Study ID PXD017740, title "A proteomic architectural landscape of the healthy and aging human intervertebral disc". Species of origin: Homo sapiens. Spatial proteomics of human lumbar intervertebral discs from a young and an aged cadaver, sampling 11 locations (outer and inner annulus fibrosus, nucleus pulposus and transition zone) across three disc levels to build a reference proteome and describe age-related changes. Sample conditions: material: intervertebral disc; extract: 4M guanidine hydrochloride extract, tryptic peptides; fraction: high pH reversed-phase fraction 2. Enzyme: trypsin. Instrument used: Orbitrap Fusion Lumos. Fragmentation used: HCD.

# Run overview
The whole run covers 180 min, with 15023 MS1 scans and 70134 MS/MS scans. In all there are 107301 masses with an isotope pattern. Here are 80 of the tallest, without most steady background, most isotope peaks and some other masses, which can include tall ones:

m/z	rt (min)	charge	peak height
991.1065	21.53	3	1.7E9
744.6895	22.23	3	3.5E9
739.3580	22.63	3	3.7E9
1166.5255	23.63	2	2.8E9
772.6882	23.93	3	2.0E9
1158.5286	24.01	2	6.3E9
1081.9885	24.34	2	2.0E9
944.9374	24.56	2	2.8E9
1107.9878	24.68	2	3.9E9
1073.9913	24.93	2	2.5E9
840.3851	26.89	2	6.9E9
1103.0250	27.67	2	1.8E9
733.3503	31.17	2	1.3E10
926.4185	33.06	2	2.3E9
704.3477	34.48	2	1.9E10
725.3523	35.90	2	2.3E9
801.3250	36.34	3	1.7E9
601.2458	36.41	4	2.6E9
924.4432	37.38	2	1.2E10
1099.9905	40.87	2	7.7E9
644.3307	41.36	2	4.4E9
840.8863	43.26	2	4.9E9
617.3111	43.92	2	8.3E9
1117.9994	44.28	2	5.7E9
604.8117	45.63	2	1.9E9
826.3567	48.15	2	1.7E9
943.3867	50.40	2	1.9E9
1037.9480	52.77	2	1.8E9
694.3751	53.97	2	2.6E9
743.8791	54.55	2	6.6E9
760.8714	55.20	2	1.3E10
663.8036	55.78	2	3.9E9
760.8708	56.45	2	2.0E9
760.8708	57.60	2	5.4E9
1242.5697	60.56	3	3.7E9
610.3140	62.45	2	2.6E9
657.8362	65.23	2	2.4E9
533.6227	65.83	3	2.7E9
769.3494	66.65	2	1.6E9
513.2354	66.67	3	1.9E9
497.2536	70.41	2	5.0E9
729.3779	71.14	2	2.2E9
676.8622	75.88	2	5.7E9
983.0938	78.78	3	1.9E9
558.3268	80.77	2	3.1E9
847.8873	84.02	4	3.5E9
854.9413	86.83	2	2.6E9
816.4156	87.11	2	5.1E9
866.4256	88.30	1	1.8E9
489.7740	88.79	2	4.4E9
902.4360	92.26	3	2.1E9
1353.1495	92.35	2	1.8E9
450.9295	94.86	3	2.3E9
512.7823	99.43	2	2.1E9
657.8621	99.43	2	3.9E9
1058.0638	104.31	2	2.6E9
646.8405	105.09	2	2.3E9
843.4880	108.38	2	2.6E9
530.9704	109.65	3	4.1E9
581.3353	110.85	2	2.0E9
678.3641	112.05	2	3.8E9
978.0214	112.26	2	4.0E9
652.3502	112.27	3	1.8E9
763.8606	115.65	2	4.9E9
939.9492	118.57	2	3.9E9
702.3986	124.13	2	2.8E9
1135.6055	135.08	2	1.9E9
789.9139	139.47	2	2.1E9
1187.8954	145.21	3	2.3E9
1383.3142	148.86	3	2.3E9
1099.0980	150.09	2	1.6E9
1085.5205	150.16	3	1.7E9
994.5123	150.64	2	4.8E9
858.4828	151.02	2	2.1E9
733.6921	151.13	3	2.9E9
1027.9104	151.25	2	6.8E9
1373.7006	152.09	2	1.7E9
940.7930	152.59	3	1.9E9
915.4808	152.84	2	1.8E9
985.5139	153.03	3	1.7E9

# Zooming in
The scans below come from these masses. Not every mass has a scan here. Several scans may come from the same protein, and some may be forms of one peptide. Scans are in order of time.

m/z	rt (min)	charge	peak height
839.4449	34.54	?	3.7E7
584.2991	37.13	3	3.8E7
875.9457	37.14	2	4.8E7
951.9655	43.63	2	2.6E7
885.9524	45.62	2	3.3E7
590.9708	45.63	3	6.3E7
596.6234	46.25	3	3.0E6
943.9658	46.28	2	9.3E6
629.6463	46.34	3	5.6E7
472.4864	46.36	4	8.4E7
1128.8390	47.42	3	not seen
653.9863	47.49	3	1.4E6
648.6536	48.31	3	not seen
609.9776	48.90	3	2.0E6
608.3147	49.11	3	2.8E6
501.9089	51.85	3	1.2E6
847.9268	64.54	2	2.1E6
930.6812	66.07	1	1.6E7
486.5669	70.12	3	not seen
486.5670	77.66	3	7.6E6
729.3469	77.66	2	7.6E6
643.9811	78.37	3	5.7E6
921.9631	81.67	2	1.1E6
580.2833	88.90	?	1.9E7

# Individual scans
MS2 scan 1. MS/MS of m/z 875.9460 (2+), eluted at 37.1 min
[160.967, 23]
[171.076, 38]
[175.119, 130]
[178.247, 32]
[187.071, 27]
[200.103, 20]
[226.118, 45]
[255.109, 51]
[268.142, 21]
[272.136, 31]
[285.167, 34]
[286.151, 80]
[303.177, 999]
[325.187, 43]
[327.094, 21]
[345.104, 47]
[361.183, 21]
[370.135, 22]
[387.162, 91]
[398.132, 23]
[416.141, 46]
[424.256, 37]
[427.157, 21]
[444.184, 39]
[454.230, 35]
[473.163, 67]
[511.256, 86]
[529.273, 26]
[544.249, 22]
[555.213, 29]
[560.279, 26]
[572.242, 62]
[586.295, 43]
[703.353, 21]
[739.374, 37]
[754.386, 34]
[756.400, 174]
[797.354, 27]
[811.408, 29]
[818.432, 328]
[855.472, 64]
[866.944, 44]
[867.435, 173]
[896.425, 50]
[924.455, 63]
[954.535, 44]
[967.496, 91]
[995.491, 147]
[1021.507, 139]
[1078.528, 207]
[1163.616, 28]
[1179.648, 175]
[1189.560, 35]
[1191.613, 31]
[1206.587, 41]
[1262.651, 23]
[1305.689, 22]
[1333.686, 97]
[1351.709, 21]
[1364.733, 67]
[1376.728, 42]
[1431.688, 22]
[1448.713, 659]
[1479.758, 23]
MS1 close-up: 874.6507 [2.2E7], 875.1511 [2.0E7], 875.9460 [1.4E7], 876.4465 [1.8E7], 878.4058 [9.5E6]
Best hit: DRDGQPQVVPVAADQR 99%
Source protein: Tenascin-X (TNXB, P22105)
Peak labels:
y1 175.119
y2 303.177
y5 560.279
y7 756.400
y8 855.472
y9 954.535
y11 1179.648
y13 1364.733
y14 1479.758
y15^2 818.432
b2 272.136
b3 387.162
b4 444.184
b5 572.242
b7 797.354
b8 896.425
b9 995.491
b11 1191.613
b12 1262.651
b13 1333.686
b14 1448.713
y2-H2O 285.167
y2-NH3 286.151
y7-NH3 739.374
b2-NH3 255.109
b3-NH3 370.135
b4-NH3 427.157
b5-NH3 555.213
b14-NH3 1431.688
a5 544.249
a9 967.496
a11 1163.616
a13 1305.689
prec-H2O^2 866.944
prec-NH3^2 867.435
internal-AD 187.071
internal-QP 226.118
internal-PQV 325.187
internal-PQVV 424.256
internal-PVAAD 454.230

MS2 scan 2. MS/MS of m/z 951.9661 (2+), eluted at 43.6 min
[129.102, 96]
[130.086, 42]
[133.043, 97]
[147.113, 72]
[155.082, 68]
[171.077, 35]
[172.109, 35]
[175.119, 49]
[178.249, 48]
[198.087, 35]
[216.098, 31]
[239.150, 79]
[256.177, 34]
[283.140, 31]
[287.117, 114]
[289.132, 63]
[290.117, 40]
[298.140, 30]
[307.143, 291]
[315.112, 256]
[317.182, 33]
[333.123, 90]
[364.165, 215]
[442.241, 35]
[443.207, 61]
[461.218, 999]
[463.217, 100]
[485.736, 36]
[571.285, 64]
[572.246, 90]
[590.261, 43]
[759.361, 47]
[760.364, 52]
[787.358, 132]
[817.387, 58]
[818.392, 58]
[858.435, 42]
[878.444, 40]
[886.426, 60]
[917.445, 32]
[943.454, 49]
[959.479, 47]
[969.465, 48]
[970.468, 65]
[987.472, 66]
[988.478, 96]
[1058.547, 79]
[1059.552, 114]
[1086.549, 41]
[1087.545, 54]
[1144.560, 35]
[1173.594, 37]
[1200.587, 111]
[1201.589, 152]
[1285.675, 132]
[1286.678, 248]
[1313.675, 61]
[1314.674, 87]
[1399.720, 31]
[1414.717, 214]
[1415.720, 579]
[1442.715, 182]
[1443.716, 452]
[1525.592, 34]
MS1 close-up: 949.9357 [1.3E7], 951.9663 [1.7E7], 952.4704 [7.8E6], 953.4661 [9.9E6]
Best hit: VRGEESEVTVGGLEPGC(cam)K 99%
Source protein: Tenascin-X (TNXB, P22105)
Peak labels:
y1 147.113
y2 307.143
y3 364.165
y4 461.218
y5 590.261
y7 760.364
y8 817.387
b2 256.177
b4 442.241
b5 571.285
b7 787.358
b8 886.426
b9 987.472
b10 1086.549
b12 1200.587
b13 1313.675
b14 1442.715
y1-H2O 129.102
y1-NH3 130.086
y2-H2O 289.132
y2-NH3 290.117
y4-H2O 443.207
y5-H2O 572.246
b2-NH3 239.150
b9-H2O 969.465
a7 759.361
a8 858.435
a9 959.479
a10 1058.547
a13 1285.675
a14 1414.717
prec-NH3^2 943.454
internal-PG 155.082
internal-PGC(cam) 315.112
Imm-C(cam) 133.043
y8 13C 818.392
b10 13C 1087.545
b12 13C 1201.589
b13 13C 1314.674

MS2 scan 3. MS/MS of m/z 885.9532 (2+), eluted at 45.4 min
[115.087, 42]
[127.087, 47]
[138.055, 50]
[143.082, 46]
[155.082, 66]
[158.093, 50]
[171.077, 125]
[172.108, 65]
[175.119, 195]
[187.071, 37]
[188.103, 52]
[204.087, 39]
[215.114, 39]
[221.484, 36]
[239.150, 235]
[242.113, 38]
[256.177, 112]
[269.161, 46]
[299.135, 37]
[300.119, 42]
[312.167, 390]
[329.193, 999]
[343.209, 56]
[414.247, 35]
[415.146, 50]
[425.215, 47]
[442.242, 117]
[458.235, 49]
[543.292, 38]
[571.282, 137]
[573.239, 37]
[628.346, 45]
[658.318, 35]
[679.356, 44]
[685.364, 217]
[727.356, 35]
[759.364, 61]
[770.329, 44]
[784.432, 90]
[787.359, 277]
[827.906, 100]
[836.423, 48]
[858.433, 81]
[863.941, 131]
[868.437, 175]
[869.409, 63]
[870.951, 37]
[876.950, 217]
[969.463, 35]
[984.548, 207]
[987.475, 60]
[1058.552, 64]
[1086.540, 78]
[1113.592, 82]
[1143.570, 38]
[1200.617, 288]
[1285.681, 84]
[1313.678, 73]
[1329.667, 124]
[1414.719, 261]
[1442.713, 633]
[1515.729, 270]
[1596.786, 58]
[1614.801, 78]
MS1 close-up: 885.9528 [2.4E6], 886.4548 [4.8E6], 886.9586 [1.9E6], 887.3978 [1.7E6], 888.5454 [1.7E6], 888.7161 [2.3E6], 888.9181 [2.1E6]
Best hit: VRGEESEVTVGGLEPGR 99%
Source protein: Tenascin-X (TNXB, P22105)
Peak labels:
y1 175.119
y3 329.193
y4 458.235
y6 628.346
y7 685.364
y8 784.432
y10 984.548
y11 1113.592
y12 1200.617
y13 1329.667
y15 1515.729
y16^2 836.423
b2 256.177
b4 442.242
b5 571.282
b6 658.318
b7 787.359
b9 987.475
b10 1086.540
b11 1143.570
b13 1313.678
b14 1442.713
b16 1596.786
y1-NH3 158.093
y2-NH3 215.114
y3-NH3 312.167
y16-NH3^2 827.906
b2-NH3 239.150
b4-NH3 425.215
b7-NH3 770.329
b8-NH3 869.409
b9-H2O 969.463
a4 414.247
a5 543.292
a7 759.364
a10 1058.552
a13 1285.681
a14 1414.719
prec-H2O^2 876.950
internal-PG-CO 127.087
internal-PG 155.082
internal-GE 187.071

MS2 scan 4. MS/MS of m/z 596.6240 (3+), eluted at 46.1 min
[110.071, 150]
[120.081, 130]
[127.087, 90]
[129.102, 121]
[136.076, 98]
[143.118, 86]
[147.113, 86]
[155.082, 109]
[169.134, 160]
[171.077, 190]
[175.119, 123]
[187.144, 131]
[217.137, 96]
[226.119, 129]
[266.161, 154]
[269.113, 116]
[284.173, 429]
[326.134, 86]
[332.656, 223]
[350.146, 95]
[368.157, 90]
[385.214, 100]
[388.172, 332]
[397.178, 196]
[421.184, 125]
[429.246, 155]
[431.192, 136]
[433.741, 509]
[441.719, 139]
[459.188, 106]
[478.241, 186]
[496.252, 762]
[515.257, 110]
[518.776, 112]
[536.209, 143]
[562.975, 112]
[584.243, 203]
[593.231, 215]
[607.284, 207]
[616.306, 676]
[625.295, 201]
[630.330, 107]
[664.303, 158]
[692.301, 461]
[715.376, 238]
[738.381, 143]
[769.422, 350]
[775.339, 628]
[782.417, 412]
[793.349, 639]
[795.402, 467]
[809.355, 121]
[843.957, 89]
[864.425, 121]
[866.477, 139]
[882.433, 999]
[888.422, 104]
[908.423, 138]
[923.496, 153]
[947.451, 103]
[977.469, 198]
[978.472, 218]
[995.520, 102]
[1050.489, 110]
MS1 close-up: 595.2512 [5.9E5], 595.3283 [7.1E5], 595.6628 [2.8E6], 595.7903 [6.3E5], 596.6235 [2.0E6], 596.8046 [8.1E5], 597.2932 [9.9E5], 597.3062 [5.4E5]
Best hit: PGHEDGVTISGLEPDHK 99%
Source protein: Tenascin-X (TNXB, P22105)
Peak labels:
y1 147.113
y2 284.173
y4 496.252
y5 625.295
y6 738.381
y7 795.402
y8 882.433
y8^2 441.719
y9 995.520
b2 155.082
b4 421.184
b5 536.209
b6 593.231
b7 692.301
b8 793.349
b8^2 397.178
b11 1050.489
y1-H2O 129.102
y2-H2O 266.161
y4-H2O 478.241
y5-H2O 607.284
y8-H2O 864.425
b8-H2O 775.339
b8-H2O^2 388.172
b9-H2O 888.422
a2 127.087
a7 664.303
internal-PDH 350.146
Imm-H 110.071

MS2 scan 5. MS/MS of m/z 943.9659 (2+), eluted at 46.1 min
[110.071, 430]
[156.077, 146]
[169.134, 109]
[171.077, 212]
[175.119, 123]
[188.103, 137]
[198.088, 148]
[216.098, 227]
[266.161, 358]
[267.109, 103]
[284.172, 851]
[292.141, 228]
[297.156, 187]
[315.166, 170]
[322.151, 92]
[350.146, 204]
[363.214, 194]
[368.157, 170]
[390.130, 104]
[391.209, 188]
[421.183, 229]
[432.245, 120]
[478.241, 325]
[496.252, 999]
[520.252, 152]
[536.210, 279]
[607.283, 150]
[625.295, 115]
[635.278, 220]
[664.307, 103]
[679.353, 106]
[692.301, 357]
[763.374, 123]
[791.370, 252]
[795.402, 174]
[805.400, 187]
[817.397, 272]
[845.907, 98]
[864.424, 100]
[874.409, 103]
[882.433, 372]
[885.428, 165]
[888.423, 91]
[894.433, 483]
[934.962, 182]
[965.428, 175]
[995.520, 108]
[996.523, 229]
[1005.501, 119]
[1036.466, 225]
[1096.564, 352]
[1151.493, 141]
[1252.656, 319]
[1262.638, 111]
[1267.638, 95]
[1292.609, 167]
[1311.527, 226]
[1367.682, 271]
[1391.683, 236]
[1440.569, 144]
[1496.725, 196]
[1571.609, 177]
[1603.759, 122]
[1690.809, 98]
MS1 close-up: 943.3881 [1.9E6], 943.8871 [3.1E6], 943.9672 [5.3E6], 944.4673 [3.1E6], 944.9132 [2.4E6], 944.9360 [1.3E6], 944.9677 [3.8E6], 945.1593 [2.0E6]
Relative to scan 4, this peptide measures about 99.07 Da heavier. The two peak together, so the shorter may have broken off the longer in the ion source. Shared peaks include that scan's y2, y4, y5, y7, y8 and y9. Shifted by that mass: scan 4's b4 to 520.252 (b5 here), b5 to 635.278 (b6 here), b6 to 692.301 (b7 here), b7 to 791.370 (b8 here).
Best hit: VPGHEDGVTISGLEPDHK 99%
Source protein: Tenascin-X (TNXB, P22105)
Peak labels:
y2 284.172
y4 496.252
y5 625.295
y7 795.402
y8 882.433
y9 995.520
y10 1096.564
y12 1252.656
y13 1367.682
y14 1496.725
y15^2 817.397
y16 1690.809
y16^2 845.907
y17^2 894.433
b4 391.209
b5 520.252
b6 635.278
b7 692.301
b8 791.370
b10 1005.501
b13 1262.638
b14 1391.683
b16 1603.759
y2-H2O 266.161
y4-H2O 478.241
y5-H2O 607.283
y8-H2O 864.424
y17-H2O^2 885.428
b9-H2O 874.409
a2 169.134
a4 363.214
a7 664.307
a8 763.374
prec-H2O^2 934.962
internal-HE 267.109
internal-PGH 292.141
internal-PDH 350.146
internal-PGHE 421.183
internal-PGHED 536.210
Imm-H 110.071
Probable co-eluting peptide: NTVMEC(cam)DAC(cam)GMQQSVR, 2+, precursor 943.39. Ions: y1 175.119, b2 216.098, b3 315.166, y7 805.400, y8 965.428, y9 1036.466, y10 1151.493, y11 1311.527, y12 1440.569, y13 1571.609

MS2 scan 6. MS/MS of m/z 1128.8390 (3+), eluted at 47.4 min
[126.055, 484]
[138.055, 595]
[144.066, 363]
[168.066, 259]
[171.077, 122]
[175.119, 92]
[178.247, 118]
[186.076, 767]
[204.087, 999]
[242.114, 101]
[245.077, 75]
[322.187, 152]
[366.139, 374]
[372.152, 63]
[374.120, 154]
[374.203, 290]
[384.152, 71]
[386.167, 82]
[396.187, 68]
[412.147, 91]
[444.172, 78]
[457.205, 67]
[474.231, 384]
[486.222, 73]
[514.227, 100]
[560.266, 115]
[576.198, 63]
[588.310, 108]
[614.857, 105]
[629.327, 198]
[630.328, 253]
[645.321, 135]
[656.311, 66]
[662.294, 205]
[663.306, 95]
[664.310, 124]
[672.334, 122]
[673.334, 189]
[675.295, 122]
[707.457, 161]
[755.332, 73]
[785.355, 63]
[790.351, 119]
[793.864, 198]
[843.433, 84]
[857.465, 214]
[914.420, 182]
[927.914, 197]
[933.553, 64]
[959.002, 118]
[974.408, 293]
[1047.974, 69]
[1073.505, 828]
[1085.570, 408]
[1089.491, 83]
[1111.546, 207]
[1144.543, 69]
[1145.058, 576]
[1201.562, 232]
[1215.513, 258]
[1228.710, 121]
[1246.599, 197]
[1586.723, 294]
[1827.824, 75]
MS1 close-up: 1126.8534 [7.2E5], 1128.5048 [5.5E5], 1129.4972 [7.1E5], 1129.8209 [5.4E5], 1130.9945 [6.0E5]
Best hit: no reliable match

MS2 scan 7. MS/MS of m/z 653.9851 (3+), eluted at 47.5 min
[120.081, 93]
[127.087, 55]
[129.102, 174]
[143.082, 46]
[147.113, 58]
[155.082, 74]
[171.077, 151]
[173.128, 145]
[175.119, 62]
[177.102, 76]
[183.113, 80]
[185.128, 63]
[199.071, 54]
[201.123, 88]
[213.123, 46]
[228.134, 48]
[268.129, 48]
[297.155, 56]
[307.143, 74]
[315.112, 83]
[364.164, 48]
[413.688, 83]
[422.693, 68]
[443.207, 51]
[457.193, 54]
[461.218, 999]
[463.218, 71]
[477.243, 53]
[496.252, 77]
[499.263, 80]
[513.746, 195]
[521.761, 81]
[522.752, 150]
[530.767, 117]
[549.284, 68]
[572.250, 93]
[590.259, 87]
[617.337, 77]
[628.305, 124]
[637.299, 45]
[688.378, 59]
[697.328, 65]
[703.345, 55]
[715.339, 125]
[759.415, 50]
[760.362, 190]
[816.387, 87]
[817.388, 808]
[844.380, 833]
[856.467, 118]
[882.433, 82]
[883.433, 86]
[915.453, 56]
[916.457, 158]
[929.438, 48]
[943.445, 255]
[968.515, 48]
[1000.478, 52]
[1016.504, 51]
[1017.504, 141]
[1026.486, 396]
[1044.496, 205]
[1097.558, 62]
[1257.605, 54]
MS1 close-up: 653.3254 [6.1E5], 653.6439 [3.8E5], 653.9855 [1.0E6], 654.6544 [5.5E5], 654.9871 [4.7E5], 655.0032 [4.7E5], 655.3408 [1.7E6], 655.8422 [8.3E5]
Compared with scan 2, this peptide measures about 57.02 Da heavier. The peaks in common include scan 2's y1, y2, y3, y4, y5, y7 and y8. Shifted by that mass: that scan's b4 to 499.263, b5 to 628.305, b7 to 844.380, b8 to 943.445, b9 to 1044.496.
Best hit: (cam)-VRGEESEVTVGGLEPGC(cam)K 65%
Source protein: Tenascin-X (TNXB, P22105), if the peptide is right
Peak labels:
y1 147.113
y2 307.143
y3 364.164
y4 461.218
y5 590.259
y6 703.345
y7 760.362
y8 817.388
y9 916.457
y10 1017.504
b4 499.263
b5 628.305
b6 715.339
b7 844.380
b7^2 422.693
b8 943.445
b9 1044.496
b9^2 522.752
b12 1257.605
y4-H2O 443.207
y5-H2O 572.250
y10-NH3 1000.478
b3-NH3^2 177.102
b6-H2O 697.328
b7-H2O^2 413.688
b8-H2O^2 463.218
b9-H2O 1026.486
b9-H2O^2 513.746
a1 129.102
a7 816.387
a8 915.453
a9 1016.504
internal-PG-CO 127.087
internal-PG 155.082
internal-VT-CO 173.128
internal-VT-H2O 183.113
internal-VT 201.123
internal-GGL 228.134
internal-PGC(cam) 315.112

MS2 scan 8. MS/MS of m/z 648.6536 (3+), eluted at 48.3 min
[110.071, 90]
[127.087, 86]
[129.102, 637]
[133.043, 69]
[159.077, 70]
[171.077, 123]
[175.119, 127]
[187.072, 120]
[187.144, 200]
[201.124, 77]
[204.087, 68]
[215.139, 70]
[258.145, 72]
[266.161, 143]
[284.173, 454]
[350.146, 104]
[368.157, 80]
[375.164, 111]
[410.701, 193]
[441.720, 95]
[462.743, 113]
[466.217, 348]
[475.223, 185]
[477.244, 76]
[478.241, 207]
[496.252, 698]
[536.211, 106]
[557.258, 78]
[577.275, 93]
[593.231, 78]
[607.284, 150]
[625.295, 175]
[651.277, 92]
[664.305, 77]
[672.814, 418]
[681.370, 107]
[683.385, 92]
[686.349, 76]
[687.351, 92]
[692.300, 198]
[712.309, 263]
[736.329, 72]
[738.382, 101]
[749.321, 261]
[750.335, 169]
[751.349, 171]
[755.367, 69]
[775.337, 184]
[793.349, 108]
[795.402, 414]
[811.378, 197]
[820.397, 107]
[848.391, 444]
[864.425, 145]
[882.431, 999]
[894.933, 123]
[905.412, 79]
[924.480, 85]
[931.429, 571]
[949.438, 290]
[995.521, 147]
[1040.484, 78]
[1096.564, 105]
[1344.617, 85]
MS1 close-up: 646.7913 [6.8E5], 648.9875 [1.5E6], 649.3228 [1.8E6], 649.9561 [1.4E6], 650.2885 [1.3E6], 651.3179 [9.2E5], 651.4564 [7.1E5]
Compared with scan 5, the neutral mass is about 57.02 Da heavier. The peaks in common include that scan's y2, y4, y5, y7, y8, y9 and y10. Shifted by that mass: scan 5's b5 to 577.275, b6 to 692.300, b7 to 749.321, b8 to 848.391.
Best hit: (cam)-VPGHEDGVTISGLEPDHK 55%; alternatively VPGH(cam)EDGVTISGLEPDHK 15%
The peaks do not settle the modification site.
Source protein: Tenascin-X (TNXB, P22105), if the peptide is right
Peak labels for the leading candidate:
y2 284.173
y4 496.252
y5 625.295
y6 738.382
y7 795.402
y8 882.431
y8^2 441.720
y9 995.521
y10 1096.564
b5 577.275
b6 692.300
b7 749.321
b7^2 375.164
b8 848.391
b9 949.438
b9^2 475.223
y2-H2O 266.161
y4-H2O 478.241
y5-H2O 607.284
y8-H2O 864.425
b9-H2O 931.429
b9-H2O^2 466.217
a1 129.102
a6 664.305
a8 820.397
internal-TI-CO 187.144
internal-VT 201.124
internal-TI 215.139
internal-GVT 258.145
internal-PDH 350.146
internal-PGHED 536.211
internal-PGHEDG 593.231
Imm-H 110.071

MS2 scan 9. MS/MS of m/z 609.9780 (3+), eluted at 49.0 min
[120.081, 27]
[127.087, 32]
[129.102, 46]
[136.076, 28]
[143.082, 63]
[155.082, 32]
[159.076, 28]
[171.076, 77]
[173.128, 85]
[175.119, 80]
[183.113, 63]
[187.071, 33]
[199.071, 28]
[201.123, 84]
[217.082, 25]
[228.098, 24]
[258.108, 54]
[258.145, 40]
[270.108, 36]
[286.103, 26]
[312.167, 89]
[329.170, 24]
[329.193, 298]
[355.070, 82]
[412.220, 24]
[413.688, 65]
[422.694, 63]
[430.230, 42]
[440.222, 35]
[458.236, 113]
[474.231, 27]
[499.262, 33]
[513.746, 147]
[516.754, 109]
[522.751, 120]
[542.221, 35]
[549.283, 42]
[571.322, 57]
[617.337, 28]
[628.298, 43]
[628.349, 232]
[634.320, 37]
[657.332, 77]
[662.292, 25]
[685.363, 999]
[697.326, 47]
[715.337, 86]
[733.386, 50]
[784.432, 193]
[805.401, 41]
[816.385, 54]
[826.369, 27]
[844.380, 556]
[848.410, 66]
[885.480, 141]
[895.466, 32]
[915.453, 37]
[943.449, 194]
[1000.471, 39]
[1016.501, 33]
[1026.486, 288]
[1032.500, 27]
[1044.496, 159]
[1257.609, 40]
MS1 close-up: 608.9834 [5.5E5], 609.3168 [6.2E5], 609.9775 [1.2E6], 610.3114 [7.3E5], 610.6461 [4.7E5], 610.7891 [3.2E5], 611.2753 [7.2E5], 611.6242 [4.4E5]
Against scan 3, the neutral mass is about 57.02 Da heavier. The peaks in common include that scan's y1, y3, y4, y7 and y8. Shifted by that mass: that scan's b4 to 499.262, b6 to 715.337, b7 to 844.380, b9 to 1044.496.
Best hit: (cam)-VRGEESEVTVGGLEPGR 65%
Source protein: Tenascin-X (TNXB, P22105), if the peptide is right
Peak labels:
y1 175.119
y3 329.193
y4 458.236
y5 571.322
y7 685.363
y8 784.432
y9 885.480
b4 499.262
b6 715.337
b7 844.380
b7^2 422.694
b8 943.449
b9 1044.496
b9^2 522.751
b12 1257.609
y3-NH3 312.167
y4-H2O 440.222
b6-H2O 697.326
b7-H2O 826.369
b7-H2O^2 413.688
b9-H2O 1026.486
b9-H2O^2 513.746
a1 129.102
a7 816.385
a8 915.453
a9 1016.501
internal-PG-CO 127.087
internal-PG 155.082
internal-GE-CO 159.076
internal-VT-CO 173.128
internal-VT-H2O 183.113
internal-GE 187.071
internal-ES-H2O 199.071
internal-VT 201.123
internal-ES 217.082
internal-TVG 258.145

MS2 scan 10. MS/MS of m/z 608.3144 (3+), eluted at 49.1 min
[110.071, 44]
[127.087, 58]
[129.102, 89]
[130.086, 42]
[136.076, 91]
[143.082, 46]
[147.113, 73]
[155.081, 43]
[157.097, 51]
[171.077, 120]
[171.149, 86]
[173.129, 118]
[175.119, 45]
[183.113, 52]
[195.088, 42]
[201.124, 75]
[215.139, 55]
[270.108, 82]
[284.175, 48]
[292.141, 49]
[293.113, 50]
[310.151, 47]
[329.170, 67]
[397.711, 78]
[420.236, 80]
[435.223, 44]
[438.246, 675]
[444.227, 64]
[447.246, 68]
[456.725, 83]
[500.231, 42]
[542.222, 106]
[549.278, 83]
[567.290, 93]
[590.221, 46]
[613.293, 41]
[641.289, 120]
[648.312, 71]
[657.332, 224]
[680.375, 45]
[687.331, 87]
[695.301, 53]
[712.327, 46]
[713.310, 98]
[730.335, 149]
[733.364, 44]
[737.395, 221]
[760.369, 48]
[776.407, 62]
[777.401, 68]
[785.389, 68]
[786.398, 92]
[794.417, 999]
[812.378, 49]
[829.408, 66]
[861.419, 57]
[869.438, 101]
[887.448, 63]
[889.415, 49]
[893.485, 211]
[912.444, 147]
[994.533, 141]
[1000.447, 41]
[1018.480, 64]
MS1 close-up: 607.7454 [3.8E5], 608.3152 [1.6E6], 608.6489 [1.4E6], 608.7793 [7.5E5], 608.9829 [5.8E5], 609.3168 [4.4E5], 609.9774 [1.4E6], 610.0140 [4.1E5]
Best hit: (carb)-VGGKESEVTVGGLEPGHK 75%; alternatively VGGK(carb)ESEVTVGGLEPGHK 5%
The peaks do not settle the modification site.
Source protein: Tenascin-X (TNXB, P22105)
Peak labels for the leading candidate:
y1 147.113
y2 284.175
y4 438.246
y5 567.290
y6 680.375
y7 737.395
y8 794.417
y8^2 397.711
y9 893.485
y9^2 447.246
y10 994.533
b1 143.082
b7 730.335
b8 829.408
y1-H2O 129.102
y1-NH3 130.086
y4-H2O 420.236
y5-H2O 549.278
y8-H2O 776.407
b7-H2O 712.327
b7-NH3 713.310
b8-NH3 812.378
b9-H2O 912.444
b9-H2O^2 456.725
b15-NH3^2 733.364
internal-PG-CO 127.087
internal-PG 155.081
internal-VG 157.097
internal-VT-CO 173.129
internal-VT-H2O 183.113
internal-GH 195.088
internal-VT 201.124
internal-PGH 292.141
Imm-H 110.071

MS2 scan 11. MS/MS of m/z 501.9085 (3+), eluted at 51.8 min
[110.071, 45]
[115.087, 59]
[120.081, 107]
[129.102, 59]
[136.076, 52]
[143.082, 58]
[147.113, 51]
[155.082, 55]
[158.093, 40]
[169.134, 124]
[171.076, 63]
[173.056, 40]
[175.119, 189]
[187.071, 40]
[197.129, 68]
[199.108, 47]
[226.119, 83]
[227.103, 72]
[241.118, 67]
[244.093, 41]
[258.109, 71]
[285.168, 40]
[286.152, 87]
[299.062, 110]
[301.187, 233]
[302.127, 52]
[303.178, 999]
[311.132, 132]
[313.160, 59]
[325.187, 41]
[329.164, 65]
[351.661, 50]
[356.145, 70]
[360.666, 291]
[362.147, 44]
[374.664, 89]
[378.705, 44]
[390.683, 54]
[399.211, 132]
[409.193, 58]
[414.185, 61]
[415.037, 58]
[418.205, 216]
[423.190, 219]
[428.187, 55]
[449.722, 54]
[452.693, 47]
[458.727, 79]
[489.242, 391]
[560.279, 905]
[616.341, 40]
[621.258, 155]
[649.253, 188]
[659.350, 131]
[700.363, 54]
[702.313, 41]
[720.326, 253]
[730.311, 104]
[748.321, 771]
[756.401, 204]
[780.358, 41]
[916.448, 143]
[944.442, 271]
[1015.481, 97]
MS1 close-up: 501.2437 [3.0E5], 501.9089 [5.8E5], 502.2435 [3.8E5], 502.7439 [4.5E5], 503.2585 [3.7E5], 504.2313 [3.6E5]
Compared with scan 1, the neutral mass is about 247.17 Da lighter. The peaks in common include scan 1's y1, y2, y5 and y7. Moved by the same mass: scan 1's b8 to 649.253 (b6 here), b9 to 748.321 (b7 here), b11 to 944.442 (b9 here), b12 to 1015.481 (b10 here).
Best hit: DGQPQVVPVAADQR with an aluminium ion in place of three protons (+23.958 Da) (unlocalised) 90%
Source protein: Tenascin-X (TNXB, P22105)
Peak labels:
y1 175.119
y2 303.178
y3 418.205
y4 489.242
y5 560.279
y6 659.350
y7 756.401
y7^2 378.705
b6 649.253
b7 748.321
b9 944.442
b10 1015.481
y1-NH3 158.093
y2-H2O 285.168
y2-NH3 286.152
b7-H2O 730.311
a6 621.258
a7 720.326
a9 916.448
internal-AA-CO 115.087
internal-AA 143.082
internal-VP-CO 169.134
internal-AD 187.071
internal-VP 197.129
internal-QP 226.119
internal-DQ 244.093
internal-AAD 258.109
internal-PQV 325.187

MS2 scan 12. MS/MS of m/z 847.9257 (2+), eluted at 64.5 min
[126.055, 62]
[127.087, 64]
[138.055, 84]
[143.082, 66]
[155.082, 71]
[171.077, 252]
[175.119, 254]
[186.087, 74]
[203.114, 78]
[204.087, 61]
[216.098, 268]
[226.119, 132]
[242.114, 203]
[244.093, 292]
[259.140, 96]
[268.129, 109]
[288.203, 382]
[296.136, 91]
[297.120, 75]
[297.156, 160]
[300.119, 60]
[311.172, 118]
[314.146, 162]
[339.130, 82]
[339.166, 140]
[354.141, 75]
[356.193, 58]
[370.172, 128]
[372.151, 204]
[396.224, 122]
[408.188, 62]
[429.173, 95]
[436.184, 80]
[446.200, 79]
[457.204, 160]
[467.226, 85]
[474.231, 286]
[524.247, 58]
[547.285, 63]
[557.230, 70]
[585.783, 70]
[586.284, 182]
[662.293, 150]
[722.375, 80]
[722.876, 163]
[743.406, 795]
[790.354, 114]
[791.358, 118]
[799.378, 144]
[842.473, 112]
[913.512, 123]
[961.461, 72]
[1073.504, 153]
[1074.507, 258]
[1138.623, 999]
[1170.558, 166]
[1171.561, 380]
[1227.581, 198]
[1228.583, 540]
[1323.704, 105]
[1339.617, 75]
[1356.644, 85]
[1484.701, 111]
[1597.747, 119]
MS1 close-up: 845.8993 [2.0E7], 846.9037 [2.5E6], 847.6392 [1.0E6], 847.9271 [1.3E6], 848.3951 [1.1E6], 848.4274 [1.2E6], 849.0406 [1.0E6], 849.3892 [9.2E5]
Best hit: (cam)-DAQGQPQAVPVSGDLR 70%
Source protein: Tenascin-X (TNXB, P22105), if the peptide is right
Peak labels:
y1 175.119
y2 288.203
y5 547.285
y7 743.406
y8 842.473
y9 913.512
y11 1138.623
y13 1323.704
b2 244.093
b3 372.151
b4 429.173
b5 557.230
b3-H2O 354.141
a2 216.098
internal-PQA 297.156
internal-QGQ 314.146
internal-PQAV 396.224

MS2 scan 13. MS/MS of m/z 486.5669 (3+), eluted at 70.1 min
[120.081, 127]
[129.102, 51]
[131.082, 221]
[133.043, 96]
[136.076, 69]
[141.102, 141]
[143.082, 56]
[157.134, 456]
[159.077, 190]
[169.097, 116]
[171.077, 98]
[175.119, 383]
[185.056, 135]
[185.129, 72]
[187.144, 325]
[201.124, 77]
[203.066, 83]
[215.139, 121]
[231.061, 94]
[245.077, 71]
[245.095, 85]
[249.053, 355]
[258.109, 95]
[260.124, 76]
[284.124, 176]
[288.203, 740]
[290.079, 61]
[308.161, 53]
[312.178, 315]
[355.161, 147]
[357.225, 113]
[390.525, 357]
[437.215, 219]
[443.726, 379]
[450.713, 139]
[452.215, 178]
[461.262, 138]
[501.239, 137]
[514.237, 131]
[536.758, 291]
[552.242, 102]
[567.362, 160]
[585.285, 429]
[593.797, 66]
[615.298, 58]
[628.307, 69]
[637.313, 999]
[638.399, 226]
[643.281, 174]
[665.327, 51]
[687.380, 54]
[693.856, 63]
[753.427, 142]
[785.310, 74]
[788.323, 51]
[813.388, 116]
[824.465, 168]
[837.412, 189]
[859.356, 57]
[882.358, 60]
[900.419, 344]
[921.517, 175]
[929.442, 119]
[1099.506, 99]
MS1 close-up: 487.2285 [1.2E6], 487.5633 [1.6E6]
Best hit: N(deam)DITLSGLESDHR 95%
Source protein: Tenascin-X (TNXB, P22105)
Peak labels:
y1 175.119
y2 312.178
y4 514.237
y5 643.281
y7 813.388
y8 900.419
y8^2 450.713
b2 231.061
a2 203.066

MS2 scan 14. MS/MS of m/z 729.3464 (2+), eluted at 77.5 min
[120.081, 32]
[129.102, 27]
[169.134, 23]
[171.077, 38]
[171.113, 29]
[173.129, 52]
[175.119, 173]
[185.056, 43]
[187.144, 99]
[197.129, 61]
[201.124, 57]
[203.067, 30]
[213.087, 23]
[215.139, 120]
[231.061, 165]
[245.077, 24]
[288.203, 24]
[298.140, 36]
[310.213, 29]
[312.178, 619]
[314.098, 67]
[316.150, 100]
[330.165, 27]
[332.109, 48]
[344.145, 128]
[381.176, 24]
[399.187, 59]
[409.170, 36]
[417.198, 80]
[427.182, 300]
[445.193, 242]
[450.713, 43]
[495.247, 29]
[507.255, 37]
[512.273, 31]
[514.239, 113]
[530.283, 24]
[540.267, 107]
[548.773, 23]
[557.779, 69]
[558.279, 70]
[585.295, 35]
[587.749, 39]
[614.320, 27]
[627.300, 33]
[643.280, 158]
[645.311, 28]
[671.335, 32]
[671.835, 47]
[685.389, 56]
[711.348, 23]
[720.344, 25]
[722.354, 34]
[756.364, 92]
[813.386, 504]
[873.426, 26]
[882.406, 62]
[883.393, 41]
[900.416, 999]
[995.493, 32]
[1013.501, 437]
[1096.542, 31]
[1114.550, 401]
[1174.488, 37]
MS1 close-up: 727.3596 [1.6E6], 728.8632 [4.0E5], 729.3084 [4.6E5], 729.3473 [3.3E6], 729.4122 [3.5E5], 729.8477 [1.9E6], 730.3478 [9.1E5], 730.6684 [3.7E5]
The same neutral mass as scan 13, at another charge, but 7 min later. Shared peaks include that scan's b2, y1, y2, y4, y5, y7, y8 and y8^2.
Best hit: N(deam)DITLSGLESDHR 99%
Source protein: Tenascin-X (TNXB, P22105)
Peak labels:
y1 175.119
y2 312.178
y4 514.239
y5 643.280
y6 756.364
y7 813.386
y8 900.416
y8^2 450.713
y9 1013.501
y9^2 507.255
y10 1114.550
y10^2 557.779
y11^2 614.320
y12^2 671.835
b2 231.061
b3 344.145
b4 445.193
b5 558.279
b6 645.311
y8-H2O 882.406
y8-NH3 883.393
y9-H2O 995.493
y10-H2O 1096.542
y10-H2O^2 548.773
b4-H2O 427.182
b5-H2O 540.267
b6-H2O 627.300
a2 203.067
a3 316.150
a4 417.198
a5 530.283
prec-H2O^2 720.344
internal-GL 171.113
internal-LS-CO 173.129
internal-IT-CO 187.144
internal-IT-H2O 197.129
internal-LS 201.124
internal-IT 215.139
internal-ESD-H2O 314.098
internal-DIT 330.165
internal-ESD 332.109

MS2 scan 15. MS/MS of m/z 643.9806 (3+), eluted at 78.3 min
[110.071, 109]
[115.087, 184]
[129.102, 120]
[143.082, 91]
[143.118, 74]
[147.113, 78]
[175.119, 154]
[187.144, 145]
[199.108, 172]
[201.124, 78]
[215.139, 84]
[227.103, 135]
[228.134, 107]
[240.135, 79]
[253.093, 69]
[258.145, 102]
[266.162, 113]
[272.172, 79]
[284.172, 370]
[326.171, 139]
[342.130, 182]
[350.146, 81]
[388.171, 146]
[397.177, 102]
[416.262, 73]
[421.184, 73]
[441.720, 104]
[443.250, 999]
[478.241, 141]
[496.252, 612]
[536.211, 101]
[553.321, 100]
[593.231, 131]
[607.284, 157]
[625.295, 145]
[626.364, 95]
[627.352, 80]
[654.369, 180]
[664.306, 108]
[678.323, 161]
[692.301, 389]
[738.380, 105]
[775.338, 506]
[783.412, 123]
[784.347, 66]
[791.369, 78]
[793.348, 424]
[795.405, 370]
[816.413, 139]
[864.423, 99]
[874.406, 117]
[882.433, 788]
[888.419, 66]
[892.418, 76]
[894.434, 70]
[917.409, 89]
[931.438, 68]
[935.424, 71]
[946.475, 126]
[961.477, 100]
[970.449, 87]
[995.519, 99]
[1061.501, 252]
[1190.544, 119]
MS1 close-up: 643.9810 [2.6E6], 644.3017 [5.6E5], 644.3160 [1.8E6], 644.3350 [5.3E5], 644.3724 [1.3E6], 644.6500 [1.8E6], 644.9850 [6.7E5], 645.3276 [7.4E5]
Against scan 5, this peptide measures about 43.00 Da heavier. The peaks in common include scan 5's y2, y4, y5, y7, y8, y9 and y17^2.
Best hit: (carb)-VPGHEDGVTISGLEPDHK 85%
Source protein: Tenascin-X (TNXB, P22105)
Peak labels:
y1 147.113
y2 284.172
y4 496.252
y5 625.295
y6 738.380
y7 795.405
y8 882.433
y8^2 441.720
y9 995.519
y17^2 894.434
b1 143.082
b2 240.135
b9 935.424
b17^2 892.418
y1-H2O 129.102
y2-H2O 266.162
y4-H2O 478.241
y5-H2O 607.284
y8-H2O 864.423
b9-H2O 917.409
a1 115.087
internal-GVT 258.145
internal-EPD 342.130
internal-PDH 350.146
internal-PGHE 421.184
internal-PGHED 536.211
internal-PGHEDG 593.231
Imm-H 110.071

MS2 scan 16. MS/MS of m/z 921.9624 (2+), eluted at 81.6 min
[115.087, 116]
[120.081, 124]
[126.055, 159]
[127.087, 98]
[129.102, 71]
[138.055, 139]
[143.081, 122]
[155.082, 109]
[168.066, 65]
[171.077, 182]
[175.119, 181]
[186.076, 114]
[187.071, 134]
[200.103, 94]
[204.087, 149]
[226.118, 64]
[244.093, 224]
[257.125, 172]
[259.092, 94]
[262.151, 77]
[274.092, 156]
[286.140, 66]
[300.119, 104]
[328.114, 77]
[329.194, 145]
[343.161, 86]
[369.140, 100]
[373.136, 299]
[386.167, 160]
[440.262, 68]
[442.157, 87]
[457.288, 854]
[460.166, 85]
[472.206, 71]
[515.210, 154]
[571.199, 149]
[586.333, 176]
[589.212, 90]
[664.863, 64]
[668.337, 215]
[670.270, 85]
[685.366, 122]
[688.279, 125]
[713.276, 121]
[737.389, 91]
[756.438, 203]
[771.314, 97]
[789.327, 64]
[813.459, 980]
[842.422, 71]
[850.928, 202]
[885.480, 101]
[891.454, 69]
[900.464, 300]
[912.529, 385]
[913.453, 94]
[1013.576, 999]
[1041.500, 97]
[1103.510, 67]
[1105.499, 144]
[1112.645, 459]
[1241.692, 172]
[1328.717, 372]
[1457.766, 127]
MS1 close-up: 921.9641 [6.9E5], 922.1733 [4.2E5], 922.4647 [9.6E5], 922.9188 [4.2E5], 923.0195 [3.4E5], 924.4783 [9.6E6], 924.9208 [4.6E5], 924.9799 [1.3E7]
Best hit: (carb)-VGGEESEVTVGGLEPGRK 90%
Source protein: Tenascin-X (TNXB, P22105)
Peak labels:
y4 457.288
y5 586.333
y7 756.438
y8 813.459
y9 912.529
y10 1013.576
y11 1112.645
y12 1241.692
y13 1328.717
y13^2 664.863
y14 1457.766
y17^2 850.928
b1 143.081
b2 200.103
b3 257.125
b4 386.167
b5 515.210
y1-H2O 129.102
y4-NH3 440.262
y17-NH3^2 842.422
b7-H2O 713.276
a1 115.087
prec-NH3^2 913.453
internal-PG-CO 127.087
internal-PG 155.082
internal-GE 187.071
internal-GGE 244.093
internal-EE 259.092
internal-GGEE 373.136

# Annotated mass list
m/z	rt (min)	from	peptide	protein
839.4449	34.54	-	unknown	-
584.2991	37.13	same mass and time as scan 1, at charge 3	DRDGQPQVVPVAADQR	TNXB
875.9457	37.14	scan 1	DRDGQPQVVPVAADQR	TNXB
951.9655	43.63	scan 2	VRGEESEVTVGGLEPGC(cam)K	TNXB
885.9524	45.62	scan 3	VRGEESEVTVGGLEPGR	TNXB
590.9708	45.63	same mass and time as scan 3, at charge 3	VRGEESEVTVGGLEPGR	TNXB
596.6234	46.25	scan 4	PGHEDGVTISGLEPDHK	TNXB
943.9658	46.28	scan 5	VPGHEDGVTISGLEPDHK	TNXB
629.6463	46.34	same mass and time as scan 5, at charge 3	VPGHEDGVTISGLEPDHK	TNXB
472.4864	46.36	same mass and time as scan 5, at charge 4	VPGHEDGVTISGLEPDHK	TNXB
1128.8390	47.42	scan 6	unknown	-
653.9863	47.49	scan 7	(cam)-VRGEESEVTVGGLEPGC(cam)K (uncertain)	TNXB, if the peptide is right
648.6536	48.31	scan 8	(cam)-VPGHEDGVTISGLEPDHK (uncertain)	TNXB, if the peptide is right
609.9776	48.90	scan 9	(cam)-VRGEESEVTVGGLEPGR (uncertain)	TNXB, if the peptide is right
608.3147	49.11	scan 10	(carb)-VGGKESEVTVGGLEPGHK (site uncertain)	TNXB
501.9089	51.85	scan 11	DGQPQVVPVAADQR and an aluminium ion in place of three protons (+23.958 Da), position not fixed by the fragments	TNXB
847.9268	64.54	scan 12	(cam)-DAQGQPQAVPVSGDLR (uncertain)	TNXB, if the peptide is right
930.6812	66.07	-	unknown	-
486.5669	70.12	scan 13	N(deam)DITLSGLESDHR	TNXB
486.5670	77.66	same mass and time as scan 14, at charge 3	N(deam)DITLSGLESDHR	TNXB
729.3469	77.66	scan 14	N(deam)DITLSGLESDHR	TNXB
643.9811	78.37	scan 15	(carb)-VPGHEDGVTISGLEPDHK	TNXB
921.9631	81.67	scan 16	(carb)-VGGEESEVTVGGLEPGRK	TNXB
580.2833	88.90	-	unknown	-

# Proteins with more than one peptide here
- Scans 1, 2, 3, 4, 5, 10, 11, 13, 14, 15 and 16: 9 peptides of Tenascin-X (TNXB, P22105). These scans cover residues 1418-1435, 1512-1525, 1613-1628, 1932-1944, 2141-2158, 2240-2257, 2782-2798 and 2998-3015 of its 4244 residues. Scans 7, 8, 9 and 12 may belong here too.